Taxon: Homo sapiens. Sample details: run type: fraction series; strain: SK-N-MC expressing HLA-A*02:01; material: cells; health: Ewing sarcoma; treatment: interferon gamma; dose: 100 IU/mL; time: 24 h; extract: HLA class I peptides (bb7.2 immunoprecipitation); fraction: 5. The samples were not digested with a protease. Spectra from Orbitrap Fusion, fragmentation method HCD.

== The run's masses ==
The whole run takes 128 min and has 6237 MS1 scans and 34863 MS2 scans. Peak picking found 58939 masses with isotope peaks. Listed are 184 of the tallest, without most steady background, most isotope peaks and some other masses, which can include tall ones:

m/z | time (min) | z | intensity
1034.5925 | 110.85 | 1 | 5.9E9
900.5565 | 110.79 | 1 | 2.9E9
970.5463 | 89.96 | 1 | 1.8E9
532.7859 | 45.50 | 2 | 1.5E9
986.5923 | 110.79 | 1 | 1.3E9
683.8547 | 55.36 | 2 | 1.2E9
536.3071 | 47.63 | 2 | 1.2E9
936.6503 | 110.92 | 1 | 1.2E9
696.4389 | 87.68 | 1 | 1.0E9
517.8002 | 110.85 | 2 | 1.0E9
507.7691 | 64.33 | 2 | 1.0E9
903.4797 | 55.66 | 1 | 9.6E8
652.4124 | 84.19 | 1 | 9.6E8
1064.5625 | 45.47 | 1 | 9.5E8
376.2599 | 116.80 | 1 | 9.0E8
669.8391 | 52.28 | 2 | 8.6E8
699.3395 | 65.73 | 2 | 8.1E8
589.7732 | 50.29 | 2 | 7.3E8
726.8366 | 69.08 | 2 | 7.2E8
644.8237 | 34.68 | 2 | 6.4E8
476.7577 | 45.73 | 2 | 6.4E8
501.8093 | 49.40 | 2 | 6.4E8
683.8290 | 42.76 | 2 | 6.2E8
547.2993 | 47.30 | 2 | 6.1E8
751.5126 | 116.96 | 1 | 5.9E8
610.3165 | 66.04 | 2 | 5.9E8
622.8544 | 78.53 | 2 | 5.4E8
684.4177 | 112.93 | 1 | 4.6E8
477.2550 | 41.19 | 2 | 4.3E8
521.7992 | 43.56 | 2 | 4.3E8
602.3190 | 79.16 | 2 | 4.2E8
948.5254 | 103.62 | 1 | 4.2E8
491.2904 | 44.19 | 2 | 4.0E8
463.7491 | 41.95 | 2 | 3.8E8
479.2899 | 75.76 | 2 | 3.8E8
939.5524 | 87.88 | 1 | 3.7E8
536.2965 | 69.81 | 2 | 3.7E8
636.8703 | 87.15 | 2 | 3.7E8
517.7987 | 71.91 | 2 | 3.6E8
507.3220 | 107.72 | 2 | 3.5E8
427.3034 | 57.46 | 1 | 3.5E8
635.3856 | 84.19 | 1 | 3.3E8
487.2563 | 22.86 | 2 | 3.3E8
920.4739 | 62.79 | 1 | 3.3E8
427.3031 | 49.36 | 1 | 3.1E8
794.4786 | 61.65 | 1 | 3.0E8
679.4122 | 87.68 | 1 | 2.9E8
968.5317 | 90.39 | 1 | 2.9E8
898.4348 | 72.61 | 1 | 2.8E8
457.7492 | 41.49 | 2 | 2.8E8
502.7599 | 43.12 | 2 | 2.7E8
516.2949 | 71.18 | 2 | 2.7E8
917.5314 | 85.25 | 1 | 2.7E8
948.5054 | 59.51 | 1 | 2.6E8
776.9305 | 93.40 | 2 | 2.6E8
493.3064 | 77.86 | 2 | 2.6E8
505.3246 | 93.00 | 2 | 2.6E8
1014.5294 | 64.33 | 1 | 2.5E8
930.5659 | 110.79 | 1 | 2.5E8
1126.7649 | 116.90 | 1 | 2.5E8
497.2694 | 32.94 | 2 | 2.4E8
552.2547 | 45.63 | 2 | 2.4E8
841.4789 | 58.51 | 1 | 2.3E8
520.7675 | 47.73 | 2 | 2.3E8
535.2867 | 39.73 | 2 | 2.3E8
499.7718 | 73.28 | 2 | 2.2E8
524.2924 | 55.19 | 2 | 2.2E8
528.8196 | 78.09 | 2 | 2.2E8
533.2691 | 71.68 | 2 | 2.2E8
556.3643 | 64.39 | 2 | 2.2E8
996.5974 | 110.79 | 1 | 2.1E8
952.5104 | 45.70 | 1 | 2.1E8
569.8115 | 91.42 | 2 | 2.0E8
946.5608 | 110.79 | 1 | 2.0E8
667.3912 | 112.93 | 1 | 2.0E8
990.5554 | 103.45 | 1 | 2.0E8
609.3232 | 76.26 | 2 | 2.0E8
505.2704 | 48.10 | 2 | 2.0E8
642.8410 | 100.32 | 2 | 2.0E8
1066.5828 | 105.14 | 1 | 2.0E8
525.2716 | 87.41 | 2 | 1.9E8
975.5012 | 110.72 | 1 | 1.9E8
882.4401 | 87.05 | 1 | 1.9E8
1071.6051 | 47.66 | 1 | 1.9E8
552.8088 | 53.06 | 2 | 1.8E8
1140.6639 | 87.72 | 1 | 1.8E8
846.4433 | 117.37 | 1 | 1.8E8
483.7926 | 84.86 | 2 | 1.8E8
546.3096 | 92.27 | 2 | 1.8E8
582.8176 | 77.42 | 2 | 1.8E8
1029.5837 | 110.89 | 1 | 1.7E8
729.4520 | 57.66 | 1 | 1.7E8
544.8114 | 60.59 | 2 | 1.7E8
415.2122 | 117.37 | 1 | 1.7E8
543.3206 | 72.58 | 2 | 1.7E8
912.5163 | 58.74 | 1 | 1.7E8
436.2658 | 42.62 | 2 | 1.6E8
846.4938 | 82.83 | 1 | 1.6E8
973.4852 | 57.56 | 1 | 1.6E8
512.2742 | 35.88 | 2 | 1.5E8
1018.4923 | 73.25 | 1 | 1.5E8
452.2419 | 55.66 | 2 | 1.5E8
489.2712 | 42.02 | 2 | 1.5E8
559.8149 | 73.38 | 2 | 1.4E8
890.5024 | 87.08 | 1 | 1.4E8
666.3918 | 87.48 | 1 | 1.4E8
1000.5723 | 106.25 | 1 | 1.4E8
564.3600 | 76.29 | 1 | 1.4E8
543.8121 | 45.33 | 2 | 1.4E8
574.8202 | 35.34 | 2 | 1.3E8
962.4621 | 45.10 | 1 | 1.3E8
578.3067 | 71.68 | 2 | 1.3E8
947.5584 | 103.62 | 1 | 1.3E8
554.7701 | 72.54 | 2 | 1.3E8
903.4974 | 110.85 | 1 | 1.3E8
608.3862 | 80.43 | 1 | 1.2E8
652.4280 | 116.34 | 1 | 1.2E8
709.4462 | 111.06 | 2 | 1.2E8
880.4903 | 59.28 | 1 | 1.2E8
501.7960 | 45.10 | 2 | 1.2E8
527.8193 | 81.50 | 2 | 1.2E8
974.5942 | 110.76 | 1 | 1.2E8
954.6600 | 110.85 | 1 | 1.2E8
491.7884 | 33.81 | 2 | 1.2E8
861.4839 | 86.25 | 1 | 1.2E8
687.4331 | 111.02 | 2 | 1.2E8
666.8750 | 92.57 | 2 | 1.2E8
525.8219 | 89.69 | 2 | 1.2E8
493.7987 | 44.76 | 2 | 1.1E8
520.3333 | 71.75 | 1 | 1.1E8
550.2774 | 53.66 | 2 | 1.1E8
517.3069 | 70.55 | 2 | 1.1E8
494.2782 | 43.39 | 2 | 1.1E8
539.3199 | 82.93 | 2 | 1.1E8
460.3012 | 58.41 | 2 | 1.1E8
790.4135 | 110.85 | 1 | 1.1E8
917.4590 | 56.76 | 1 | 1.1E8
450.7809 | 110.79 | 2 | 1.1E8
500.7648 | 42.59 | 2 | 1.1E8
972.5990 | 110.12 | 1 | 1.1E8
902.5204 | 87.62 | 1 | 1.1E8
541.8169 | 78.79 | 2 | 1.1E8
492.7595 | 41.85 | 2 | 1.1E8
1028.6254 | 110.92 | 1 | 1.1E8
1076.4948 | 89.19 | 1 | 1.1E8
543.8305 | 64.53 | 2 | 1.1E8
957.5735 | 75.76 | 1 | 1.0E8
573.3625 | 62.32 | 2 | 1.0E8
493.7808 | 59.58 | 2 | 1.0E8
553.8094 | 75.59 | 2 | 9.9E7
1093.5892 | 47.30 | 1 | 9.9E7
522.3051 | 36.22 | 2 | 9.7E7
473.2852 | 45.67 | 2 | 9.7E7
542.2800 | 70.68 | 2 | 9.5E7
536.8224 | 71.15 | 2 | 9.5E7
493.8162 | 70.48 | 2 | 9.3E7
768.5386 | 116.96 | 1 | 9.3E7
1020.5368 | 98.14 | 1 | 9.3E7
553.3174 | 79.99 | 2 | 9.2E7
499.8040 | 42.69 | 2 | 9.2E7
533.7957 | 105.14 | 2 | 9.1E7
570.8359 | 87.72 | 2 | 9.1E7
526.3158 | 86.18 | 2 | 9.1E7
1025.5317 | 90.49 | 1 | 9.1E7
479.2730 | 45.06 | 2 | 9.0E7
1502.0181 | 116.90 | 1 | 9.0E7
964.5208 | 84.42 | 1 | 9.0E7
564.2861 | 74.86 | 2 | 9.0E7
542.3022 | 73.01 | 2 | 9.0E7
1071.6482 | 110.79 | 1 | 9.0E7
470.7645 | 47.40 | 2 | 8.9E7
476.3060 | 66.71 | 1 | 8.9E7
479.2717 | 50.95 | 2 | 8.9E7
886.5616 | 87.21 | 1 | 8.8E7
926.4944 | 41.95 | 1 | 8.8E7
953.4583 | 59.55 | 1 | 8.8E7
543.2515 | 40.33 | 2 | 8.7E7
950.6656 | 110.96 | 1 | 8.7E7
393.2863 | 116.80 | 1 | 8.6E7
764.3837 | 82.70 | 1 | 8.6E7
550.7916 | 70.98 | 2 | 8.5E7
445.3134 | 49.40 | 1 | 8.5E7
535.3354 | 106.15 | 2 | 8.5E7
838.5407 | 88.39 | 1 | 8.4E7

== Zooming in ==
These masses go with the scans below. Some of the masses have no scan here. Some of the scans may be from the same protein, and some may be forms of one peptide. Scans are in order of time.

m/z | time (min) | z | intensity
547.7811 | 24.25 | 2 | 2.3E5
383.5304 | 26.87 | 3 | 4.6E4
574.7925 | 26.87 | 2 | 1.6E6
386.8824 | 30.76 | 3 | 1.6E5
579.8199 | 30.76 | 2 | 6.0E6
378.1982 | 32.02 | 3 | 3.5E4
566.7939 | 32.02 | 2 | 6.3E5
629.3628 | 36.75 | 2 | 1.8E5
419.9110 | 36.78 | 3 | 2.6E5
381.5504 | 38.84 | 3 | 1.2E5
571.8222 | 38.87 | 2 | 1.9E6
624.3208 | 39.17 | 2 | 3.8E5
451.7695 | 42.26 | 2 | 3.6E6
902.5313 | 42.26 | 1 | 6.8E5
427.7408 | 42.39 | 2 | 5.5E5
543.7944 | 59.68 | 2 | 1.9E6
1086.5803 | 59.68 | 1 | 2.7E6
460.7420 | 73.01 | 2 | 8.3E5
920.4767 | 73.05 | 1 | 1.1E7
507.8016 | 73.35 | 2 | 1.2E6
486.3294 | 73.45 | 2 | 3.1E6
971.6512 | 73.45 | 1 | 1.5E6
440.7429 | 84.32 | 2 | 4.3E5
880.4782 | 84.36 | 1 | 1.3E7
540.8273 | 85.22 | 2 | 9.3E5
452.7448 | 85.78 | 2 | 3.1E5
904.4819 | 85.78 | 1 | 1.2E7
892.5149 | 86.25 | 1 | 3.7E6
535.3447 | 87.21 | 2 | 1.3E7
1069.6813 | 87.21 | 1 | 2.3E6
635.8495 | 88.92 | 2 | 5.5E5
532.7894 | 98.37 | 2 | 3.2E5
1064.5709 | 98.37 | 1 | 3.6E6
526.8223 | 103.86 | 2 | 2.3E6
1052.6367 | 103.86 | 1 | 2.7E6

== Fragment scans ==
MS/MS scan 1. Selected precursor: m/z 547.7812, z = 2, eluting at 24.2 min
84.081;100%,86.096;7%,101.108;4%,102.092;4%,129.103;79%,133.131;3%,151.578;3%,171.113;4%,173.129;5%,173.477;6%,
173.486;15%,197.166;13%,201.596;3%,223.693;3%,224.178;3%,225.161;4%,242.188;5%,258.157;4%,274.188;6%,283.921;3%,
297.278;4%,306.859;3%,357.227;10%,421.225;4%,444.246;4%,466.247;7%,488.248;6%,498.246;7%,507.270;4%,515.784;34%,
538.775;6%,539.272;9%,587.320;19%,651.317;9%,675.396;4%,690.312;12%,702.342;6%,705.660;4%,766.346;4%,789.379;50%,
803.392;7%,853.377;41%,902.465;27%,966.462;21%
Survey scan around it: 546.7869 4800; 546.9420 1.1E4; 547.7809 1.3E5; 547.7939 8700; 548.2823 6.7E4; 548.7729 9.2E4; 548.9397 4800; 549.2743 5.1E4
Proposed sequence: KLSDTEM[+15.9949]RV (confidence 99%)
Source protein: Metal transporter CNNM1 (CNNM1, Q9NRU3)
Assignments:
ion	m/z
K-NH3 immonium	84.081
L/I immonium	86.096
a1+	101.108
b2-H2O+	224.178
b2-NH3+	225.161
b2+	242.188
y2+	274.188
y3-CH4SO+	357.227
y3+	421.225
b4+	444.246
prec-CH4SO++	515.784
prec-H2O++	538.775
prec-NH3++	539.272
y5-CH4SO+	587.320
y5+	651.317
y6-CH4SO+	702.342
y6+	766.346
y7-CH4SO+	789.379
y7+	853.377
y8-CH4SO+	902.465
y8+	966.462

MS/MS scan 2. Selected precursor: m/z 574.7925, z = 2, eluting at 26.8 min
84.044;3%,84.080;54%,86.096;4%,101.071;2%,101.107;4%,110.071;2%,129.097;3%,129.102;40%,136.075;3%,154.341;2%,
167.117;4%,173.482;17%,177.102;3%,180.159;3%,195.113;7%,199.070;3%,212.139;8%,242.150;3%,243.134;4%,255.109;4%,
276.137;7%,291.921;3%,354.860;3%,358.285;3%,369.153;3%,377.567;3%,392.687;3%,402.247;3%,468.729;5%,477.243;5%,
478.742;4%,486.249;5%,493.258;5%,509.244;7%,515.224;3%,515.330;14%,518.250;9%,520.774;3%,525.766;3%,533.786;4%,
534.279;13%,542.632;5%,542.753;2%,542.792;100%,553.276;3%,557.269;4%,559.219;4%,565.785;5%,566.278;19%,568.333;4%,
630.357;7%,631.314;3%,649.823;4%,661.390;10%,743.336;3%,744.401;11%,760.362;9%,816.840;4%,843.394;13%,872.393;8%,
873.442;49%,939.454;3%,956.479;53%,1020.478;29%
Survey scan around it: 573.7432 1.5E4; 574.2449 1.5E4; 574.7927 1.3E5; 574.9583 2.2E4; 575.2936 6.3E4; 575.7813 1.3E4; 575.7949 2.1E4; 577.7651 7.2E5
Proposed sequence: KM[+15.9949]ENDRVQL (confidence 99%)
Source protein: Guanylate-binding protein 1 (GBP1, P32455)
Assignments:
ion	m/z
E-H2O immonium	84.044
K-NH3 immonium	84.080
L/I immonium	86.096
Q immonium	101.071
a1+	101.107
b2-CH4SO+	212.139
y2-H2O+	242.150
y2-NH3+	243.134
b2+	276.137
b8++	509.244
internal ENDR	515.224
y4+	515.330
prec-CH4SO++	542.792
prec-H2O++	565.785
prec-NH3++	566.278
y5+	630.357
y6+	744.401
b7-NH3+	872.393
y7+	873.442
y8-CH4SO+	956.479
y8+	1020.478

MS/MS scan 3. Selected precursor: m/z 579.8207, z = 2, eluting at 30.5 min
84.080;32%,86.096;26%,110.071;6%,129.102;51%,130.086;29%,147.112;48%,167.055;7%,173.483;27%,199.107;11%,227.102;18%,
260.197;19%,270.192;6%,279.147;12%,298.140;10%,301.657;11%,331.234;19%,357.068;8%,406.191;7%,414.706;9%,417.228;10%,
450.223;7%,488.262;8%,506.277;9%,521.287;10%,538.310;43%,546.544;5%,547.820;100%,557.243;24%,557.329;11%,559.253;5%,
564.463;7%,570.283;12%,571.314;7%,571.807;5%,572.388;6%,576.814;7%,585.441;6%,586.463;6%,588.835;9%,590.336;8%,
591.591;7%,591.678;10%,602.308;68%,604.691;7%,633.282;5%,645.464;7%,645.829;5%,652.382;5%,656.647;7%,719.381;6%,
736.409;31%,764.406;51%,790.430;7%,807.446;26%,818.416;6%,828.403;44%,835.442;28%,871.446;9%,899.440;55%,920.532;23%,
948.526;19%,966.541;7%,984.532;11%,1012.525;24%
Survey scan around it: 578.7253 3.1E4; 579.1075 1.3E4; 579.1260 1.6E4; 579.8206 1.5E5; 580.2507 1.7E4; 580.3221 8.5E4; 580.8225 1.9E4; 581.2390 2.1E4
Proposed sequence: RLM[+15.9949]ANPEALK (confidence 99%)
Source protein: Guanylate-binding protein 1 (GBP1, P32455)
Assignments:
ion	m/z
K-NH3 immonium	84.080
L/I immonium	86.096
y1-H2O+	129.102
y1-NH3+	130.086
y1+	147.112
y2+	260.197
b2+	270.192
internal PEA	298.140
b5++	301.657
y3+	331.234
b7-NH3++	406.191
b7++	414.706
b3+	417.228
b8++	450.223
b4+	488.262
b5-CH4SO+	538.310
prec-CH4SO++	547.820
y5+	557.329
b5+	602.308
b7-CH4SO+	764.406
b7+	828.403
b8-CH4SO+	835.442
a8+	871.446
b8+	899.440
b9-CH4SO+	948.526
a9+	984.532
b9+	1012.525

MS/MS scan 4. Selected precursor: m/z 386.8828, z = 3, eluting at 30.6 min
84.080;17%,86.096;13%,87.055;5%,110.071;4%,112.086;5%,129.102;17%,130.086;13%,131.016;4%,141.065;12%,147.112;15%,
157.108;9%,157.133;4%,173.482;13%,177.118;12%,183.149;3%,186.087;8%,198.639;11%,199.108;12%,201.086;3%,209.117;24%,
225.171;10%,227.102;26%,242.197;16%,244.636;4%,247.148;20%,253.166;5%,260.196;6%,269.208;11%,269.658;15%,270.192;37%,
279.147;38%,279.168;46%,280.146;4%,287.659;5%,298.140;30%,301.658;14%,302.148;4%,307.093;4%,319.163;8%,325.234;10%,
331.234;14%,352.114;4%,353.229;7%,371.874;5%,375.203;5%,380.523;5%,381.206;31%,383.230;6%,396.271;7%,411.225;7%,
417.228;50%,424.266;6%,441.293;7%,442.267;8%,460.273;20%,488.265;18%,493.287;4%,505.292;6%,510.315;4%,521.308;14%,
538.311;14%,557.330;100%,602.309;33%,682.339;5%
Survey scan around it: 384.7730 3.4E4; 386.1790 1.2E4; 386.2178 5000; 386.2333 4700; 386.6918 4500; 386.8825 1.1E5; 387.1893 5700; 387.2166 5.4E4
Same neutral mass as scan 3, in a different charge state and at about the same time. Shared peaks include that scan's b3+, b4+, b5+, b5++, y1+, y2+, y3+ and y5+.
Proposed sequence: RLM[+15.9949]ANPEALK (confidence 99%)
Source protein: Guanylate-binding protein 1 (GBP1, P32455)
Assignments:
ion	m/z
K-NH3 immonium	84.080
L/I immonium	86.096
N immonium	87.055
R-NH3 immonium	112.086
y1-H2O+	129.102
y1-NH3+	130.086
y1+	147.112
internal AN	186.087
internal PE-CO	199.108
internal EA	201.086
b3++	209.117
internal PE	227.102
a2+	242.197
b4++	244.636
b2-NH3+	253.166
y2+	260.196
b2+	270.192
y5++	279.168
internal PEA	298.140
b5++	301.658
y3+	331.234
b3-CH4SO+	353.229
prec-NH3+++	381.206
internal PEAL	411.225
b3+	417.228
b4-CH4SO+	424.266
y4-H2O+	442.267
y4+	460.273
b4+	488.265
b5-CH4SO+	538.311
y5+	557.330
b5+	602.309
b6-NH3+	682.339

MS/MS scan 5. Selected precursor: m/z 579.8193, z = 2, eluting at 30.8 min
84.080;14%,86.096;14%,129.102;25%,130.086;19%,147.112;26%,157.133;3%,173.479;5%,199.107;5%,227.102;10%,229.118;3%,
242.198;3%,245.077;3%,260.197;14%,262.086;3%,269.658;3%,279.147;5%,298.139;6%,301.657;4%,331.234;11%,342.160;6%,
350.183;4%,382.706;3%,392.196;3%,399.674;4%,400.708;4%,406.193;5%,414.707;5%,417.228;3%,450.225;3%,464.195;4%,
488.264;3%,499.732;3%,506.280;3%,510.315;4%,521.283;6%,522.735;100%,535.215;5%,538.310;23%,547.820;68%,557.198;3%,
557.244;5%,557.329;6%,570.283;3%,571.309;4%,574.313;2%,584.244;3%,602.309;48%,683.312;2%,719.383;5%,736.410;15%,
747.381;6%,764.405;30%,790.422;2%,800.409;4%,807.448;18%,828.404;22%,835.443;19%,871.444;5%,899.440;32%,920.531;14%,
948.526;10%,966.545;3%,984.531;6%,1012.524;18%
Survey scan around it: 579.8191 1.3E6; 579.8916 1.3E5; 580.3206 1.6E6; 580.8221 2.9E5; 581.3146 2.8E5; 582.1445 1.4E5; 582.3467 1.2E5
Same neutral mass as scan 4, at another charge and at about the same time. The peaks in common include that scan's b3+, b4+, b5+, b5++, y1+, y2+, y3+ and y5+.
Proposed sequence: RLM[+15.9949]ANPEALK (confidence 99%)
Source protein: Guanylate-binding protein 1 (GBP1, P32455)
Assignments:
ion	m/z
K-NH3 immonium	84.080
L/I immonium	86.096
y1-H2O+	129.102
y1-NH3+	130.086
y1+	147.112
a2+	242.198
y2+	260.197
internal PEA	298.139
b5++	301.657
y3+	331.234
b6++	350.183
b7-NH3++	406.193
b7++	414.707
b3+	417.228
b8++	450.225
b4+	488.264
b5-CH4SO+	538.310
prec-CH4SO++	547.820
y5+	557.329
prec-NH3++	571.309
a5+	574.313
b5+	602.309
b7-CH4SO+	764.405
a7+	800.409
b7+	828.404
b8-CH4SO+	835.443
a8+	871.444
b8+	899.440
b9-CH4SO+	948.526
a9+	984.531
b9+	1012.524

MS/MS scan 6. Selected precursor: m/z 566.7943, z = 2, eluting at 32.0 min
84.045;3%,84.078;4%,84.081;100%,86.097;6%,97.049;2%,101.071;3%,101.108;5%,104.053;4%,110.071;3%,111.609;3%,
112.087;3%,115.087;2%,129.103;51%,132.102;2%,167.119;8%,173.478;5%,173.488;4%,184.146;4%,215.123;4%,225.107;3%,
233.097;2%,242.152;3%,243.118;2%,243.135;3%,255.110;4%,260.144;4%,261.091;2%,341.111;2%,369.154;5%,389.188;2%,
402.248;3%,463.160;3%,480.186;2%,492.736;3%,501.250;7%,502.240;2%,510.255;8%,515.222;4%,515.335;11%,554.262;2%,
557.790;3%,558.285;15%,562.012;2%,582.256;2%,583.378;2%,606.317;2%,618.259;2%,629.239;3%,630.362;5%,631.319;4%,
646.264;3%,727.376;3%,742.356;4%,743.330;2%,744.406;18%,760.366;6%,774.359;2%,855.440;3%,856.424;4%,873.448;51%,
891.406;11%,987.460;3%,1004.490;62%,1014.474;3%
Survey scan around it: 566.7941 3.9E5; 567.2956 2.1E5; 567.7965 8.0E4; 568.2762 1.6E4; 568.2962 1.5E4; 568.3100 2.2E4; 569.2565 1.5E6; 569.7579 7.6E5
Against scan 2, this peptide measures about 16.00 Da lighter. The peaks in common include that scan's y4+, y5+, y6+ and y7+. Moved by the same mass, divided by the ion's charge: that scan's b2+ to 260.144, b8++ to 501.250, y8+ to 1004.490.
Proposed sequence: KMENDRVQL (confidence 99%)
Source protein: Guanylate-binding protein 1 (GBP1, P32455)
Assignments:
ion	m/z
E-H2O immonium	84.045
K-NH3 immonium	84.081
L/I immonium	86.097
Q immonium	101.071
a1+	101.108
M immonium	104.053
R-NH3 immonium	112.087
y1+	132.102
internal ME-CO	233.097
y2-H2O+	242.152
b2-NH3+	243.118
y2-NH3+	243.135
b2+	260.144
internal ME	261.091
b3+	389.188
b8-NH3++	492.736
b8++	501.250
internal ENDR	515.222
y4+	515.335
prec-H2O++	557.790
prec-NH3++	558.285
b5+	618.259
y5+	630.362
y6-NH3+	727.376
y6+	744.406
b6+	774.359
y7-H2O+	855.440
y7-NH3+	856.424
y7+	873.448
y8-NH3+	987.460
y8+	1004.490

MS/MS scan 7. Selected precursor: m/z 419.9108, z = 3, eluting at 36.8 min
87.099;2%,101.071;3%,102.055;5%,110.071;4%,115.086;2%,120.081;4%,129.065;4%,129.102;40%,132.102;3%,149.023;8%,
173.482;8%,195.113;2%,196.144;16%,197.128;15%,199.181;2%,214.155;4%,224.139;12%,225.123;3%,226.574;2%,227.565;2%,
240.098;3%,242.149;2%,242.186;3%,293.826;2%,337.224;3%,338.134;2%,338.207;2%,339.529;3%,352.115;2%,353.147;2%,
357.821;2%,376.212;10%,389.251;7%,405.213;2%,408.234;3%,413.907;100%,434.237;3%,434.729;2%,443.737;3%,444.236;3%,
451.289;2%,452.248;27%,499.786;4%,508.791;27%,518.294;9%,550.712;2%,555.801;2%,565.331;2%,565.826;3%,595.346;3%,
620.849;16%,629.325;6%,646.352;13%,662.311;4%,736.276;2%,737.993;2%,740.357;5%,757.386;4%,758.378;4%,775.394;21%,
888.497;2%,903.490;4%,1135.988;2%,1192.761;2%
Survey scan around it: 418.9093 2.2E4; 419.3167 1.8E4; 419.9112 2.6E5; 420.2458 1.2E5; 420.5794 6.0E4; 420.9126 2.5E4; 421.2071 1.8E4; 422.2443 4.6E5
Proposed sequence: QLLKEQERTL (confidence 99%)
Source protein: Guanylate-binding protein 1 (GBP1, P32455)
Assignments:
ion	m/z
a1+	101.071
E immonium	102.055
y1+	132.102
a2+	214.155
b2-H2O+	224.139
b2-NH3+	225.123
b2+	242.149
internal LK	242.186
b3-H2O+	337.224
b3-NH3+	338.207
y8+++	339.529
y3+	389.251
prec-H2O+++	413.907
y7-NH3++	443.737
y7-NH3++ iso1	444.236
y7++	452.248
y8-H2O++	499.786
y8++	508.791
y4+	518.294
y9++	565.331
b5-NH3+	595.346
y5-NH3+	629.325
y5+	646.352
y6-H2O+	757.386
y6+	775.394
y7+	903.490

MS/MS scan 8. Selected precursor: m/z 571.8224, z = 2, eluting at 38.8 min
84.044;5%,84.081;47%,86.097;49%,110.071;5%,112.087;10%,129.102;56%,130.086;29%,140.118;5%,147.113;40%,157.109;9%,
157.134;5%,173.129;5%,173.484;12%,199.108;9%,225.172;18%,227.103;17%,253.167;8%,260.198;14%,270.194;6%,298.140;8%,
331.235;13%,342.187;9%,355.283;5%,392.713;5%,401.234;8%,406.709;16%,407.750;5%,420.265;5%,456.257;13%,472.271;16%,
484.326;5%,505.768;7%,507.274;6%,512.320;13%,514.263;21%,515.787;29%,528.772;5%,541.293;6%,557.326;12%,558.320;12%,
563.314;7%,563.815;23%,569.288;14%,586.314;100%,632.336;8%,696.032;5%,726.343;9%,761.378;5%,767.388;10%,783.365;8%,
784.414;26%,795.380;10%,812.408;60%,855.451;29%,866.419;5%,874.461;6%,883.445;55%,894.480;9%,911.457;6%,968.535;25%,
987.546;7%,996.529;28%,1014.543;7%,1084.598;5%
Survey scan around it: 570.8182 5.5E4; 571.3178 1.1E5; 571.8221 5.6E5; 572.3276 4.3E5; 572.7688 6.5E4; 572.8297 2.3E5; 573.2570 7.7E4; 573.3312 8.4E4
Compared with scan 5, this peptide measures about 15.99 Da lighter. Recurring here: scan 5's y1+, y2+, y3+ and y5+. Moved by the same mass, divided by the ion's charge: that scan's b3+ to 401.234, b4+ to 472.271, b5+ to 586.314, b6++ to 342.187, b7+ to 812.408.
Proposed sequence: RLMANPEALK (confidence 99%)
Source protein: Guanylate-binding protein 1 (GBP1, P32455)
Assignments:
ion	m/z
E-H2O immonium	84.044
K-NH3 immonium	84.081
L/I immonium	86.097
R-NH3 immonium	112.087
y1-H2O+	129.102
y1-NH3+	130.086
y1+	147.113
internal PE-CO	199.108
internal PE	227.103
b2-NH3+	253.167
y2+	260.198
b2+	270.194
internal PEA	298.140
y3+	331.235
b6++	342.187
b3+	401.234
b7++	406.709
b4+	472.271
y5+	557.326
a5+	558.320
prec-NH3++	563.314
b5-NH3+	569.288
b5+	586.314
a7+	784.414
b7-NH3+	795.380
b7+	812.408
a8+	855.451
b8-NH3+	866.419
b8+	883.445
a9+	968.535
b9+	996.529

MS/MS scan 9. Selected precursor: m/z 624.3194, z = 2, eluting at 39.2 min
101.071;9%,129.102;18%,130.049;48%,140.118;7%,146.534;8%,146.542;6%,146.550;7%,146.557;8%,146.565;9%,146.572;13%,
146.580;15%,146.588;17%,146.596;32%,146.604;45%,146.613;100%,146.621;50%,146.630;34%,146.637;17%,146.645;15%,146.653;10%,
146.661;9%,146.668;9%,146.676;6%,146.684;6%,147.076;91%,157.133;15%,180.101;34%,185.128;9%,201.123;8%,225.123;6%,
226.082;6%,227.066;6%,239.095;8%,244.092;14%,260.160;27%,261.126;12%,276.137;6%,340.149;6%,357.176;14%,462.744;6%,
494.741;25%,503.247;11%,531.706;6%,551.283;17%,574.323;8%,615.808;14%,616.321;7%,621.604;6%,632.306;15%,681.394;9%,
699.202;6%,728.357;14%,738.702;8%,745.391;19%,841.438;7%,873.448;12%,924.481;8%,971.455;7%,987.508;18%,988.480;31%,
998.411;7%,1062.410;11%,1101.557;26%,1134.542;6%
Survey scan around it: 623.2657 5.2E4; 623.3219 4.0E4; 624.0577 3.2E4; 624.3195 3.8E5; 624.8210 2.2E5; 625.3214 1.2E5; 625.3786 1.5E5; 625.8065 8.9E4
Proposed sequence: IM[+15.9949]KNEIQDLQ (confidence 99%)
Source protein: Guanylate-binding protein 1 (GBP1, P32455)
Assignments:
ion	m/z
Q immonium	101.071
y1-NH3+	130.049
y1+	147.076
y2+	260.160
b2+	261.126
y3-H2O+	357.176
b8++	494.741
y4+	503.247
b9++	551.283
prec-NH3++	615.808
b5+	632.306
b6-CH4SO+	681.394
b6-NH3+	728.357
b6+	745.391
b7+	873.448
b8-CH4SO+	924.481
b8-NH3+	971.455
y8+	987.508
b8+	988.480
b9+	1101.557
y9+	1134.542

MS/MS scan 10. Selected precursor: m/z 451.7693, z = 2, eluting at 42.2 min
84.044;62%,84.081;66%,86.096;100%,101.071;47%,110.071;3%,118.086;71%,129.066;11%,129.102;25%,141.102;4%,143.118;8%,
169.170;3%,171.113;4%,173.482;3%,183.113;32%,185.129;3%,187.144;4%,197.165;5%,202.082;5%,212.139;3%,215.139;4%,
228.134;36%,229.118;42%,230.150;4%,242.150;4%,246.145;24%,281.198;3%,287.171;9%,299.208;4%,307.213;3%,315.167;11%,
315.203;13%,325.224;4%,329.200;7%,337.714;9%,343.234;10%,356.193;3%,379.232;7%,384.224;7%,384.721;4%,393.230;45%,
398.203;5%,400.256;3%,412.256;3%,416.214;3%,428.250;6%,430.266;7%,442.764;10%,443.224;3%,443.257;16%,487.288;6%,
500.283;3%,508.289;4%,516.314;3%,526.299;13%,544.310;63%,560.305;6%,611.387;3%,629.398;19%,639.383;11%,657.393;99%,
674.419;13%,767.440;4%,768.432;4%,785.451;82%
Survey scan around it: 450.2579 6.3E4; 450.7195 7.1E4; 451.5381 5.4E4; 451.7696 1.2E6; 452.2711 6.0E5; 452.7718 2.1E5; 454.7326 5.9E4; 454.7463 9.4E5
Proposed sequence: KTLSGGIQV (confidence 99%)
Source protein: Guanylate-binding protein 1 (GBP1, P32455)
Assignments:
ion	m/z
Q-NH3 immonium	84.044
K-NH3 immonium	84.081
L/I immonium	86.096
Q immonium	101.071
y1+	118.086
internal GI-CO	143.118
internal GI	171.113
internal TL-CO	187.144
internal SGG	202.082
b2-H2O+	212.139
internal TL	215.139
y2-H2O+	228.134
y2-NH3+	229.118
b2+	230.150
internal IQ	242.150
y2+	246.145
internal LSGG	315.167
b3-H2O+	325.224
b7++	329.200
b3+	343.234
internal GGIQ	356.193
b8-H2O++	384.224
b8++	393.230
b4-H2O+	412.256
b4+	430.266
prec-H2O++	442.764
prec-NH3++	443.257
b5+	487.288
a6+	516.314
b6-H2O+	526.299
b6+	544.310
y6+	560.305
a7+	629.398
b7-H2O+	639.383
b7+	657.393
b8-H2O+	767.440
b8-NH3+	768.432
b8+	785.451

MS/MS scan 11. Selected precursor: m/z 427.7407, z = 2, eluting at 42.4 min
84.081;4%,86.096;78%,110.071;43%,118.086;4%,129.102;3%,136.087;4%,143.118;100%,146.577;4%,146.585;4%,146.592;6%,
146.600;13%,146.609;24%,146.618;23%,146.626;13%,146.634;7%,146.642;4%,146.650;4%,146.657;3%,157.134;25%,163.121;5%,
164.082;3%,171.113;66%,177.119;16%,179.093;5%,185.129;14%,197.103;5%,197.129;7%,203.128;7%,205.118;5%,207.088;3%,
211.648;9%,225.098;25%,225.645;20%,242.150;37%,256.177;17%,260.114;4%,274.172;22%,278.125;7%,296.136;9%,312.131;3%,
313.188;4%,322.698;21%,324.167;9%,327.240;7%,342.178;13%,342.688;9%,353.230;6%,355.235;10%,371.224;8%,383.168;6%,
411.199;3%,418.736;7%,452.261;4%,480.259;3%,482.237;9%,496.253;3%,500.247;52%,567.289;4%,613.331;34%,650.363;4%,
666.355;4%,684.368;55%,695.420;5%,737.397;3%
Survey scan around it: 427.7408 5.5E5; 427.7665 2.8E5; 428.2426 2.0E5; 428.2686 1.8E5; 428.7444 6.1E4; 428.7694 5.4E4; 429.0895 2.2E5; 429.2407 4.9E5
Proposed sequence: GLAIASHSV (confidence 99%)
Source protein: Metal transporter CNNM1 (CNNM1, Q9NRU3)
Assignments:
ion	m/z
L/I immonium	86.096
H immonium	110.071
y1+	118.086
a2+	143.118
internal LA-CO	157.134
b2+	171.113
internal LA	185.129
internal SH-CO	197.103
y2+	205.118
internal SH-H2O	207.088
internal SH	225.098
b3+	242.150
internal ASH-H2O	278.125
internal ASH	296.136
internal SHS	312.131
y3-H2O+	324.167
a4+	327.240
y3+	342.178
y7++	342.688
b4+	355.235
internal ASHS	383.168
y4-H2O+	411.199
prec-H2O++	418.736
y5-H2O+	482.237
y5+	500.247
y6+	613.331
b7+	650.363
y7-H2O+	666.355
y7+	684.368
b8+	737.397

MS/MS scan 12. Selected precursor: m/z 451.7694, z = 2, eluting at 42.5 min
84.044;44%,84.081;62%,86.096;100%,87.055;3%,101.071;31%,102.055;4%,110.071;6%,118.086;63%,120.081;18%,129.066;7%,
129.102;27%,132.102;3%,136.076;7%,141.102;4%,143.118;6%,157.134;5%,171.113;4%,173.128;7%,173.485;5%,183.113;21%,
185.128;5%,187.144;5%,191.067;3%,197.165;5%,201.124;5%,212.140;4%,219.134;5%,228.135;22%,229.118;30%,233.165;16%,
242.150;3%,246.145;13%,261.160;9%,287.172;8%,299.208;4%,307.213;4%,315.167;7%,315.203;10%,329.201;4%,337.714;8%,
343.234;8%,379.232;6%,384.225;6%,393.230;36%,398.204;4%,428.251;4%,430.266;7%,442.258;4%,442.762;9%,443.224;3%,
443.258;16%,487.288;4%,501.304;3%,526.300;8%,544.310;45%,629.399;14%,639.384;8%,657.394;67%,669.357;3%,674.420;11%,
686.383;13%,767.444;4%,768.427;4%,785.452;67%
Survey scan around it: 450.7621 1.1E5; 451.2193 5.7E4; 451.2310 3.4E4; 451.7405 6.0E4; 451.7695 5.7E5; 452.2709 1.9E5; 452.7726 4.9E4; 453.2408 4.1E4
Same precursor as scan 10 and at about the same time. Recurring here: that scan's b5+, b6+, b7+, b7++, b8+, b8++, y1+ and y2+.
Proposed sequence: KTLSGGIQV (confidence 99%)
Source protein: Guanylate-binding protein 1 (GBP1, P32455)
Assignments:
ion	m/z
Q-NH3 immonium	84.044
K-NH3 immonium	84.081
L/I immonium	86.096
Q immonium	101.071
y1+	118.086
internal GI-CO	143.118
internal GI	171.113
internal LS-CO	173.128
internal LS-H2O	183.113
internal LS	201.124
b2-H2O+	212.140
y2-H2O+	228.135
y2-NH3+	229.118
internal IQ	242.150
y2+	246.145
internal LSGG	315.167
b7++	329.201
b3+	343.234
b8-H2O++	384.225
b8++	393.230
b4+	430.266
prec-H2O++	442.762
prec-NH3++	443.258
b5+	487.288
b6-H2O+	526.300
b6+	544.310
a7+	629.399
b7-H2O+	639.384
b7+	657.394
b8-H2O+	767.444
b8-NH3+	768.427
b8+	785.452

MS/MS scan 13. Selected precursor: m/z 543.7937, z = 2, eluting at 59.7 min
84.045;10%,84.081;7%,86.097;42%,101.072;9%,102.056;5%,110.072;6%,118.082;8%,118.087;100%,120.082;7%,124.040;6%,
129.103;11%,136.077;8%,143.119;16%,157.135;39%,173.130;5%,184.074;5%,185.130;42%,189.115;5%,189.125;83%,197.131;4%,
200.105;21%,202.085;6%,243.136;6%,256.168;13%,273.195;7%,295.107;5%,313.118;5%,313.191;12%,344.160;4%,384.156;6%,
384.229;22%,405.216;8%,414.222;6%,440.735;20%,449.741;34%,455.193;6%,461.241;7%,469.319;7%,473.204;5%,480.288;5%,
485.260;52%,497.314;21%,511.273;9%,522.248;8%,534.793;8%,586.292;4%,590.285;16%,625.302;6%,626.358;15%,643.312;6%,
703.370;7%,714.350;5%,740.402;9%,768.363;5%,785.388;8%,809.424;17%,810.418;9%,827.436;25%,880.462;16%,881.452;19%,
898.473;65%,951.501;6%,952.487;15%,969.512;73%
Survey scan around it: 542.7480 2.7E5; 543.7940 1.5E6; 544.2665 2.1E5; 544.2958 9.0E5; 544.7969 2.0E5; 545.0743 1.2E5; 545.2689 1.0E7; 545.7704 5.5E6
Proposed sequence: ALAQIENSAAV (confidence 99%)
Source protein: Guanylate-binding protein 1 (GBP1, P32455) (or a close relative)
Assignments:
ion	m/z
E-H2O immonium	84.045
L/I immonium	86.097
Q immonium	101.072
E immonium	102.056
y1+	118.087
a2+	157.135
internal NS-H2O	184.074
b2+	185.130
y2+	189.125
internal AQ	200.105
internal NS	202.085
internal IE	243.136
b3+	256.168
internal LAQ	313.191
internal NSAA	344.160
b4+	384.229
y5+	461.241
a5+	469.319
b5-NH3+	480.288
b5+	497.314
prec-H2O++	534.793
y6+	590.285
b6+	626.358
y7+	703.370
b7+	740.402
b8-H2O+	809.424
b8+	827.436
b9-H2O+	880.462
b9-NH3+	881.452
b9+	898.473
b10-H2O+	951.501
b10-NH3+	952.487
b10+	969.512

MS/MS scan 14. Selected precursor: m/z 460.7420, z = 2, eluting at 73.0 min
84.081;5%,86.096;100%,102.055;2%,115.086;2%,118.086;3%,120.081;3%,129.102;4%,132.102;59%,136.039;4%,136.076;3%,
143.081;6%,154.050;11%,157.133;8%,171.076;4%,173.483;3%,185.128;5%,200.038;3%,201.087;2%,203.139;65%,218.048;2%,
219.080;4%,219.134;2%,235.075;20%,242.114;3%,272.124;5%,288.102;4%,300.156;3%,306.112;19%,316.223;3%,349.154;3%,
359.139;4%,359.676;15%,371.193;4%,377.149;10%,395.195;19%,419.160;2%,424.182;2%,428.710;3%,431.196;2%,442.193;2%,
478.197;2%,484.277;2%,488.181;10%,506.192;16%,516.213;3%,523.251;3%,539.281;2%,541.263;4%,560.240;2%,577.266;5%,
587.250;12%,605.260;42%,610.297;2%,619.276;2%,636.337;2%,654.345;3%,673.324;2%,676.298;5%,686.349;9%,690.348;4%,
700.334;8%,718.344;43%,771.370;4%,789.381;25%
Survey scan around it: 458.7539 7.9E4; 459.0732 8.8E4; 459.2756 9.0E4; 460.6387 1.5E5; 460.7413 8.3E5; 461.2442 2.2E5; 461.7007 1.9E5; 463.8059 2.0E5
Proposed sequence: SM[+15.9949]AAEVIAL (confidence 99%)
Source protein: Probable E3 ubiquitin-protein ligase HECTD4 (HECTD4, Q9Y4D8)
Assignments:
ion	m/z
L/I immonium	86.096
E immonium	102.055
internal AA-CO	115.086
y1+	132.102
internal AA	143.081
b2-CH4SO+	171.076
y2-H2O+	185.128
internal AE	201.087
y2+	203.139
internal M[+15.9949]A	219.080
b2+	235.075
b3-CH4SO+	242.114
internal AAE	272.124
b3-H2O+	288.102
internal AEV	300.156
b3+	306.112
y3+	316.223
a4+	349.154
b4-H2O+	359.139
internal AAEV	371.193
b4+	377.149
internal M[+15.9949]AAE	419.160
b5-CH4SO+	442.193
a5+	478.197
b5-H2O+	488.181
b5+	506.192
b6-CH4SO+	541.263
a6+	577.266
b6-H2O+	587.250
b6+	605.260
b7-CH4SO+	654.345
a7+	690.348
b7-H2O+	700.334
b7+	718.344
b8-H2O+	771.370
b8+	789.381

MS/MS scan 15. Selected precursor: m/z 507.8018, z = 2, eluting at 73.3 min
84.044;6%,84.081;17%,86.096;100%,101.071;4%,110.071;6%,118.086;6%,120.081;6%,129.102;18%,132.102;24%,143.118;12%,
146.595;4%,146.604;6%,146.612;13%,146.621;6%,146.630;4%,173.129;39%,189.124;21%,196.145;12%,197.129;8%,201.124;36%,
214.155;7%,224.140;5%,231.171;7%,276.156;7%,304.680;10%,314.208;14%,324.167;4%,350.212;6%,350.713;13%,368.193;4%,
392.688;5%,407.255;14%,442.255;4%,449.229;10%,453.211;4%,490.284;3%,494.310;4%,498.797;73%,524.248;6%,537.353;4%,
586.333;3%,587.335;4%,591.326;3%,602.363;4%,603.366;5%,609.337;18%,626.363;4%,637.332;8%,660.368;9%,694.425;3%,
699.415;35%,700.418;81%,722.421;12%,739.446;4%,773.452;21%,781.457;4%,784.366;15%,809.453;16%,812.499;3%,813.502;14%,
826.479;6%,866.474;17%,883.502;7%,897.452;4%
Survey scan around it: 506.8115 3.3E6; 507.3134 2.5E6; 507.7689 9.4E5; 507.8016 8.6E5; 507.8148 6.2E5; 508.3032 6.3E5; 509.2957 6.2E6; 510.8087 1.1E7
Proposed sequence: QLLRDLSGL (confidence 99%)
Source protein: 1-phosphatidylinositol 3-phosphate 5-kinase (PIKFYVE, Q9Y2I7)
Assignments:
ion	m/z
Q-NH3 immonium	84.044
L/I immonium	86.096
a1+	101.071
y1+	132.102
y2+	189.124
a2+	214.155
b2-H2O+	224.140
y3+	276.156
b5-H2O++	304.680
b8++	442.255
b4-NH3+	494.310
prec-H2O++	498.797
b5-NH3+	609.337
b5+	626.363
y6+	660.368
b6-NH3+	722.421
b6+	739.446
y7+	773.452
b7-NH3+	809.453
b7+	826.479
b8-NH3+	866.474
b8+	883.502
Another precursor seems to contribute: SLHDAIM[+15.9949]IV/2 at m/z 507.77, with y1+ 118.086, b2+ 201.124, y2+ 231.171, b4+ 453.211, b5+ 524.248, b6+ 637.332, b7+ 784.366, b8+ 897.452

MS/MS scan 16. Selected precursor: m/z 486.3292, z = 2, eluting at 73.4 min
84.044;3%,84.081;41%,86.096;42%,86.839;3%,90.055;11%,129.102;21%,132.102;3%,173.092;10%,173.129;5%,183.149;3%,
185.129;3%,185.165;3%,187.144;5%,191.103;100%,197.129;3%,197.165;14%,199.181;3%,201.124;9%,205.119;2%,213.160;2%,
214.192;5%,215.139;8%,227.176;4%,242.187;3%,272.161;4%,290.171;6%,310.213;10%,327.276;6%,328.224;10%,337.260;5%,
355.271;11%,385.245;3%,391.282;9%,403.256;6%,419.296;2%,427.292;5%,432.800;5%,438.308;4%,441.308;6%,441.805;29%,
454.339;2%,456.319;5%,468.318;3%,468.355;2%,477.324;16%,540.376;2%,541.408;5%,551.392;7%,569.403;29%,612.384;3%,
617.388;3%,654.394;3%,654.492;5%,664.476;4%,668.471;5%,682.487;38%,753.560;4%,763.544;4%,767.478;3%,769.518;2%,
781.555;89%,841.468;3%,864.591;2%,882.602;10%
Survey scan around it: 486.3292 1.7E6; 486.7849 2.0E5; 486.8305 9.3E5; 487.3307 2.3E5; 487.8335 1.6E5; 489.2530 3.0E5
Proposed sequence: KIITILVTA (confidence 99%)
Source protein: Neutral amino acid transporter B(0) (SLC1A5, Q15758)
Assignments:
ion	m/z
K-NH3 immonium	84.081
L/I immonium	86.096
y1+	90.055
y2-H2O+	173.092
internal VT-CO	173.129
internal LV-CO	185.165
internal IT-CO	187.144
y2+	191.103
internal IT-H2O	197.129
internal II-CO	199.181
internal VT	201.124
internal LV	213.160
a2+	214.192
internal IT	215.139
internal II	227.176
b2+	242.187
y3-H2O+	272.161
y3+	290.171
internal IIT-H2O	310.213
a3+	327.276
internal IIT	328.224
b3-H2O+	337.260
b3+	355.271
y4-H2O+	385.245
b7++	391.282
y4+	403.256
internal TILV	427.292
b8-H2O++	432.800
b4-H2O+	438.308
internal IITI	441.308
b8++	441.805
b4+	456.319
prec-H2O++	477.324
a5+	541.408
b5-H2O+	551.392
b5+	569.403
y6+	617.388
a6+	654.492
b6-H2O+	664.476
b6+	682.487
a7+	753.560
b7-H2O+	763.544
b7+	781.555
b8-H2O+	864.591
b8+	882.602

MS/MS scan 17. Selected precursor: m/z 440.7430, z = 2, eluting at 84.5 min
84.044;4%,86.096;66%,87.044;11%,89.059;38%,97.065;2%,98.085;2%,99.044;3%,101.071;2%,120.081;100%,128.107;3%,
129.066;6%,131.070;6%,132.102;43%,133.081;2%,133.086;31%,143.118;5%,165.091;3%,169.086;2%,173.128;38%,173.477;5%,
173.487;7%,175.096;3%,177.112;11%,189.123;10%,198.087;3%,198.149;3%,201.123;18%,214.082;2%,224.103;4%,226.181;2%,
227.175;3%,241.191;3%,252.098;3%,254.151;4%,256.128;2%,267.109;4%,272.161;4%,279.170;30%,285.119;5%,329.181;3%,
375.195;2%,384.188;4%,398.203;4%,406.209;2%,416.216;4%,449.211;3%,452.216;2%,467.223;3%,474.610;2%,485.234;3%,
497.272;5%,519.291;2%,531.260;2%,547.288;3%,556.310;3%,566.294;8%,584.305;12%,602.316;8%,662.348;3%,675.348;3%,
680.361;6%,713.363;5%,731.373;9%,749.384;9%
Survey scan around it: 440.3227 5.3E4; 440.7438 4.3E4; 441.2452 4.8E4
Proposed sequence: SLAGSSVFL (confidence 99%)
Source protein: Metal transporter CNNM1 (CNNM1, Q9NRU3)
Assignments:
ion	m/z
L/I immonium	86.096
internal AG-CO	101.071
F immonium	120.081
internal AG	129.066
y1+	132.102
a2+	173.128
b2+	201.123
b3-H2O+	254.151
b3+	272.161
y2+	279.170
b4+	329.181
b5-H2O+	398.203
b5+	416.216
b6-H2O+	485.234
b7-H2O+	584.305
b7+	602.316
y7-H2O+	662.348
y7+	680.361
b8-H2O+	731.373
b8+	749.384

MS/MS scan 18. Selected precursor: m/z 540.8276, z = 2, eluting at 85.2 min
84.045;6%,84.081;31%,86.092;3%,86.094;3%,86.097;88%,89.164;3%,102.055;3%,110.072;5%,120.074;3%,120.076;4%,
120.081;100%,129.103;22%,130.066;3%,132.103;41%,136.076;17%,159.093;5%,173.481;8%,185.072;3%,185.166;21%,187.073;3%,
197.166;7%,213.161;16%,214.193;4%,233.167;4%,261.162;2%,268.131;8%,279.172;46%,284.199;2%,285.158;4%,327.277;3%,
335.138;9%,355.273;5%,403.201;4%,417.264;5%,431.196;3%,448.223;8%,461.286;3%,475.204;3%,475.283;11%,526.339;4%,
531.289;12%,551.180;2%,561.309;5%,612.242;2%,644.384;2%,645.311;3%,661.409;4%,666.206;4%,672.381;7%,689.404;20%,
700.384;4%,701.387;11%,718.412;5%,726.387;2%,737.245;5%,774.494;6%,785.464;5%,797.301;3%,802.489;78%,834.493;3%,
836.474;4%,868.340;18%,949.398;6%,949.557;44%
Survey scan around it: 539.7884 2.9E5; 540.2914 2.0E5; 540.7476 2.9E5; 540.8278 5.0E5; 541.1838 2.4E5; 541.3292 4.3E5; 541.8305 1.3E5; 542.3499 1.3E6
Proposed sequence: KIINGYIFL (confidence 99%)
Source protein: Importin-11 (IPO11, Q9UI26)
Assignments:
ion	m/z
K-NH3 immonium	84.081
L/I immonium	86.097
F immonium	120.081
y1+	132.103
Y immonium	136.076
a2+	214.193
y2-H2O+	261.162
y2+	279.172
internal ING	285.158
a3+	327.277
internal NGY	335.138
b3+	355.273
internal INGY	448.223
b8++	475.283
b5+	526.339
a6+	661.409
b6-NH3+	672.381
b6+	689.404
y6+	726.387
a7+	774.494
b7-NH3+	785.464
b7+	802.489
b8+	949.557

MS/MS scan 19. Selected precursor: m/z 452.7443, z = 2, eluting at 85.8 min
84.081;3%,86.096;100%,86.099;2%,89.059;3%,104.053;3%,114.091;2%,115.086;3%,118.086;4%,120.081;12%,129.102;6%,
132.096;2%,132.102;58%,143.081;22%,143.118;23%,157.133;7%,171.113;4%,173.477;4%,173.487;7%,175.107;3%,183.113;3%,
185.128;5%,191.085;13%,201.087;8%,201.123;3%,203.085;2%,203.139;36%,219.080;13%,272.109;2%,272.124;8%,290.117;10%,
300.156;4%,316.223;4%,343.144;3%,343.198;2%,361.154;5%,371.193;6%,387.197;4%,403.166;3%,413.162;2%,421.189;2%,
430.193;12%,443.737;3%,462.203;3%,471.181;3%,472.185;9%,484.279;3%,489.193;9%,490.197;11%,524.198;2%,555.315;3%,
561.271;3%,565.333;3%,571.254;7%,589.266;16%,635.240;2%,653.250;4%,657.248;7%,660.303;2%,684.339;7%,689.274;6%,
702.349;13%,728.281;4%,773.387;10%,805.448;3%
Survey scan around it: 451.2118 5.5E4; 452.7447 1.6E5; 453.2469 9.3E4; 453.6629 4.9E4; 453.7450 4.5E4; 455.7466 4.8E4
Compared with scan 14, the neutral mass is about 16.00 Da lighter. Shared peaks include scan 14's y1+, y2+ and y3+. Moved by the same mass: that scan's b2+ to 219.080, b3+ to 290.117, b4+ to 361.154, b5+ to 490.197, b6+ to 589.266.
Proposed sequence: SMAAEVIAL (confidence 99%)
Source protein: Probable E3 ubiquitin-protein ligase HECTD4 (HECTD4, Q9Y4D8)
Assignments:
ion	m/z
L/I immonium	86.096
M immonium	104.053
y1-H2O+	114.091
internal AA-CO	115.086
y1+	132.102
internal AA	143.081
y2-H2O+	185.128
a2+	191.085
internal AE	201.087
internal MA	203.085
y2+	203.139
b2+	219.080
b3-H2O+	272.109
internal AAE	272.124
b3+	290.117
internal AEV	300.156
y3+	316.223
b4-H2O+	343.144
b4+	361.154
internal AAEV	371.193
internal MAAE	403.166
prec-H2O++	443.737
a5+	462.203
b5-H2O+	472.185
b5+	490.197
a6+	561.271
b6-H2O+	571.254
b6+	589.266
b7-H2O+	684.339
b7+	702.349
b8+	773.387

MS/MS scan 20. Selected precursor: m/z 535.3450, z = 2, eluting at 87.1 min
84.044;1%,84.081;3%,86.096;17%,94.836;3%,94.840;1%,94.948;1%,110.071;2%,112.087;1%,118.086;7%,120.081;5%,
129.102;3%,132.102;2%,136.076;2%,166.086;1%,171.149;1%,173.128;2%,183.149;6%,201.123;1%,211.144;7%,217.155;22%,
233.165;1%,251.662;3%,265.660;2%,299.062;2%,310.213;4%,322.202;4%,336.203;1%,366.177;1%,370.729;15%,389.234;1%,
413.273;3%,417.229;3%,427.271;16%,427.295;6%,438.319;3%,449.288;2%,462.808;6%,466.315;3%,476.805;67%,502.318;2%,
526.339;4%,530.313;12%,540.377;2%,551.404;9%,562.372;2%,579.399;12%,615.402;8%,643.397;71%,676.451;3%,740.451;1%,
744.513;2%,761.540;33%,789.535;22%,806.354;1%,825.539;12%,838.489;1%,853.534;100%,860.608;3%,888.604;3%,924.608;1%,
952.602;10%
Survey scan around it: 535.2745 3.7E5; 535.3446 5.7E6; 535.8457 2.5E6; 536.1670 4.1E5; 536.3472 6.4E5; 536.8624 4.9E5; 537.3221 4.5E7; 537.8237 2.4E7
Proposed sequence: RM[+15.9949]IILPLVV (confidence 99%)
Source protein: Neutral amino acid transporter B(0) (SLC1A5, Q15758) (or a close relative)
Assignments:
ion	m/z
L/I immonium	86.096
R-NH3 immonium	112.087
y1+	118.086
internal LP-CO	183.149
internal LP	211.144
y2+	217.155
b4++	265.660
internal PLV	310.213
b5++	322.202
b6++	370.729
a3+	389.234
b3+	417.229
b7++	427.271
y4+	427.295
b4-CH4SO+	466.315
b8++	476.805
a4+	502.318
prec-H2O++	526.339
b4+	530.313
y5+	540.377
b5-CH4SO+	579.399
a5+	615.402
b5+	643.397
b6-CH4SO+	676.451
b6+	740.451
b7-CH4SO+	789.535
a7+	825.539
b7+	853.534
b8-CH4SO+	888.604
a8+	924.608
b8+	952.602

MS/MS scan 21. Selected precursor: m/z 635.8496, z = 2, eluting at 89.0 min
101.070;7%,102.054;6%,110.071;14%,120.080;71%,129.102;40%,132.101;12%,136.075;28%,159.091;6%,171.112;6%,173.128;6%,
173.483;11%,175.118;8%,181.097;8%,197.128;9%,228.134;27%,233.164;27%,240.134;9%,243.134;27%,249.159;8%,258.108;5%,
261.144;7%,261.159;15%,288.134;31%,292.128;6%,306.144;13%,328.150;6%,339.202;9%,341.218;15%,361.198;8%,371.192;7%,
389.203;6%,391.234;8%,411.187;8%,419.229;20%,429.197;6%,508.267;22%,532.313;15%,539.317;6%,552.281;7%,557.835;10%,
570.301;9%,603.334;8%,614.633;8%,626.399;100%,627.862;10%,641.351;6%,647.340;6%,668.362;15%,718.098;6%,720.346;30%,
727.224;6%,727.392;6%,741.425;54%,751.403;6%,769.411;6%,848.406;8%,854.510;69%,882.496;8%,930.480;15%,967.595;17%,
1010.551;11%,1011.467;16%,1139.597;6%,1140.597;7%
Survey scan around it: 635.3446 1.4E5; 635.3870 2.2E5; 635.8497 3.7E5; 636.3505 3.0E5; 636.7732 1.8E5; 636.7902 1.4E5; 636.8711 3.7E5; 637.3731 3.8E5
Proposed sequence: VQLPTETLQEL (confidence 99%)
Source protein: Guanylate-binding protein 1 (GBP1, P32455) (or a close relative)
Assignments:
ion	m/z
Q immonium	101.070
E immonium	102.054
y1+	132.101
b2+	228.134
y2-H2O+	243.134
y2+	261.144
b3+	341.218
y3-H2O+	371.192
y3+	389.203
b5+	539.317
y5+	603.334
b6+	668.362
b7-H2O+	751.403
b7+	769.411
b8+	882.496
y8+	930.480
b9+	1010.551
b10+	1139.597
b10+ iso1	1140.597

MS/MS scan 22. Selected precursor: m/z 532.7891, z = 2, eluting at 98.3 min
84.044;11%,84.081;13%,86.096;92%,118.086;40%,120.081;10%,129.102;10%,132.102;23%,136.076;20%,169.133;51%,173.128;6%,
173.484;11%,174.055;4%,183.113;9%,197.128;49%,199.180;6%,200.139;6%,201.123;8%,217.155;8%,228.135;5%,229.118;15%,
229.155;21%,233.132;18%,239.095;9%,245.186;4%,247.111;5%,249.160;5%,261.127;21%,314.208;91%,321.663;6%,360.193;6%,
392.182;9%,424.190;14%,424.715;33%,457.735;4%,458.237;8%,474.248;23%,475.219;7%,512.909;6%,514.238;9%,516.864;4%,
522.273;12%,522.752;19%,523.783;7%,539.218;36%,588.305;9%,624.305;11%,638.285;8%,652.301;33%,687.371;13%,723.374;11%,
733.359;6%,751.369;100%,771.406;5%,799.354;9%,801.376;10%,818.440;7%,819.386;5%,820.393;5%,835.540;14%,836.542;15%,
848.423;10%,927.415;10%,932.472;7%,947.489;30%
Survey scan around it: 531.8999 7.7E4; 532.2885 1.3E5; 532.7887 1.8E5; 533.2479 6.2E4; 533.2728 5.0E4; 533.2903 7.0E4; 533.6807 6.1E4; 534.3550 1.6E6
Proposed sequence: M[+15.9949]LYDIVPVV (confidence 99%)
Source protein: Nucleotidyltransferase MB21D2 (MB21D2, Q8IYB1)
Assignments:
ion	m/z
L/I immonium	86.096
y1+	118.086
Y immonium	136.076
b2-CH4SO+	197.128
internal DI-CO	201.123
y2+	217.155
internal DI	229.118
a2+	233.132
b2+	261.127
y3+	314.208
b3-CH4SO+	360.193
internal LYD	392.182
b3+	424.190
b4-CH4SO+	475.219
prec-H2O++	523.783
b4+	539.218
b5-CH4SO+	588.305
a5+	624.305
b5+	652.301
b6-CH4SO+	687.371
a6+	723.374
b6-H2O+	733.359
b6+	751.369
b7+	848.423
b8+	947.489

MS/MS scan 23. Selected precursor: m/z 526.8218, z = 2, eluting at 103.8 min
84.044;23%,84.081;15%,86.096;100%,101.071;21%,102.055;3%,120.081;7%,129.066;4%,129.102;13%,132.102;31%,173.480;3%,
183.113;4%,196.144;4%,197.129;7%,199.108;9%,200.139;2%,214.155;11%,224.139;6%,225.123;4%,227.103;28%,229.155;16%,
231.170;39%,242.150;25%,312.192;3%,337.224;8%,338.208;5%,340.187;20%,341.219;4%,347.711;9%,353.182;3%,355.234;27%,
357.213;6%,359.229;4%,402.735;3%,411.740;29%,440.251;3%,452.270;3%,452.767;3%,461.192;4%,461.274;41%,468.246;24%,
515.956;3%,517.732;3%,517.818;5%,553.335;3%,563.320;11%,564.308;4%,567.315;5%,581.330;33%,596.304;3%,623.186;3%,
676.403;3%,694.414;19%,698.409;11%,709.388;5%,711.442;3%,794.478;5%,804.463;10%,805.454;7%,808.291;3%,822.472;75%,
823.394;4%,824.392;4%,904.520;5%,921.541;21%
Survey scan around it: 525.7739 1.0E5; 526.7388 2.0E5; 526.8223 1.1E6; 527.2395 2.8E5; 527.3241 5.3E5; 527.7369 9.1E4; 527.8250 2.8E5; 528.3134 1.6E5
Proposed sequence: QLLPELQVI (confidence 99%)
Source protein: Importin-11 (IPO11, Q9UI26)
Assignments:
ion	m/z
E-H2O immonium	84.044
L/I immonium	86.096
a1+	101.071
E immonium	102.055
y1+	132.102
internal PE-CO	199.108
a2+	214.155
b2-H2O+	224.139
b2-NH3+	225.123
internal PE	227.103
y2+	231.170
b2+	242.150
b3-H2O+	337.224
b3-NH3+	338.208
internal LPE	340.187
y3-H2O+	341.219
b3+	355.234
y3+	359.229
internal PELQ	468.246
prec-H2O++	517.818
a5+	553.335
b5-H2O+	563.320
b5-NH3+	564.308
internal PELQV	567.315
b5+	581.330
b6-H2O+	676.403
b6+	694.414
y6+	698.409
a7+	794.478
b7-H2O+	804.463
b7-NH3+	805.454
b7+	822.472
b8-NH3+	904.520
b8+	921.541

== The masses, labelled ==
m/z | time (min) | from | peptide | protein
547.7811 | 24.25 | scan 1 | KLSDTEM[+15.9949]RV | CNNM1
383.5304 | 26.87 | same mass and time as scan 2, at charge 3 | KM[+15.9949]ENDRVQL | GBP1
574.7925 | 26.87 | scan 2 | KM[+15.9949]ENDRVQL | GBP1
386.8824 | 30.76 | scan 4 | RLM[+15.9949]ANPEALK | GBP1
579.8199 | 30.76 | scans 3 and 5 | RLM[+15.9949]ANPEALK | GBP1
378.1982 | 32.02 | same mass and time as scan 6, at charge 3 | KMENDRVQL | GBP1
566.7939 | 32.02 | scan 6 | KMENDRVQL | GBP1
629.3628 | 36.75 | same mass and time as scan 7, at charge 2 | QLLKEQERTL | GBP1
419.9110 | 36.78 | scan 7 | QLLKEQERTL | GBP1
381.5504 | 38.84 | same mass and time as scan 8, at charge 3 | RLMANPEALK | GBP1
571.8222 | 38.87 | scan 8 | RLMANPEALK | GBP1
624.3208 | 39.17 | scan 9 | IM[+15.9949]KNEIQDLQ | GBP1
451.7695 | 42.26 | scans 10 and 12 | KTLSGGIQV | GBP1
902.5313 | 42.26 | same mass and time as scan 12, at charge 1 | KTLSGGIQV | GBP1
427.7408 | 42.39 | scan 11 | GLAIASHSV | CNNM1
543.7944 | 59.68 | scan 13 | ALAQIENSAAV | GBP1 (or a close relative)
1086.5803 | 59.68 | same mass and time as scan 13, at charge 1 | ALAQIENSAAV | GBP1 (or a close relative)
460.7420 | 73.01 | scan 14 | SM[+15.9949]AAEVIAL | HECTD4
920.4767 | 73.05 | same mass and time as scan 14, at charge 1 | SM[+15.9949]AAEVIAL | HECTD4
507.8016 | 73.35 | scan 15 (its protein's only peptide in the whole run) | QLLRDLSGL | PIKFYVE (rests on one peptide)
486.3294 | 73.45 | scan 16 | KIITILVTA | SLC1A5
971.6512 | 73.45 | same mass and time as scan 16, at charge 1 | KIITILVTA | SLC1A5
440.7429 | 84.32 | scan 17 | SLAGSSVFL | CNNM1
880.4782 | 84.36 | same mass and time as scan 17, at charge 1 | SLAGSSVFL | CNNM1
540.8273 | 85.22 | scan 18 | KIINGYIFL | IPO11
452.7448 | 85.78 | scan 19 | SMAAEVIAL | HECTD4
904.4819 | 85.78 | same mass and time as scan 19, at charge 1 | SMAAEVIAL | HECTD4
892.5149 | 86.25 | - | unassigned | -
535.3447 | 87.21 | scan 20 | RM[+15.9949]IILPLVV | SLC1A5 (or a close relative)
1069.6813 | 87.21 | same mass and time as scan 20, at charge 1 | RM[+15.9949]IILPLVV | SLC1A5 (or a close relative)
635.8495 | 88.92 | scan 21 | VQLPTETLQEL | GBP1 (or a close relative)
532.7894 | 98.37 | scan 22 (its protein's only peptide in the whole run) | M[+15.9949]LYDIVPVV | MB21D2 (rests on one peptide)
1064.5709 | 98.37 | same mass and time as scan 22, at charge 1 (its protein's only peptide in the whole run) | M[+15.9949]LYDIVPVV | MB21D2 (rests on one peptide)
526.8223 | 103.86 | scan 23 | QLLPELQVI | IPO11
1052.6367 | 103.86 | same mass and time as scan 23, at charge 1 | QLLPELQVI | IPO11

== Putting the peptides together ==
- Scans 1, 11 and 17: 3 peptides of Metal transporter CNNM1 (CNNM1, Q9NRU3). These scans cover residues 351-359, 595-603 and 718-726 of its 951 residues.
- Scans 2, 3, 4, 5, 6, 7, 8, 9, 10, 12, 13 and 21: 7 peptides of Guanylate-binding protein 1 (GBP1, P32455). These scans cover residues 20-29, 280-288, 318-328, 343-353, 534-550 and 571-580 of its 592 residues. 2 of the peptides could also come from a close relative.
- Scans 16 and 20: 2 peptides of Neutral amino acid transporter B(0) (SLC1A5, Q15758). These scans cover residues 101-109 and 413-421 of its 541 residues. 1 of the peptides could also come from a close relative.
- Scans 18 and 23: 2 peptides of Importin-11 (IPO11, Q9UI26). These scans cover residues 477-485 and 708-716 of its 975 residues.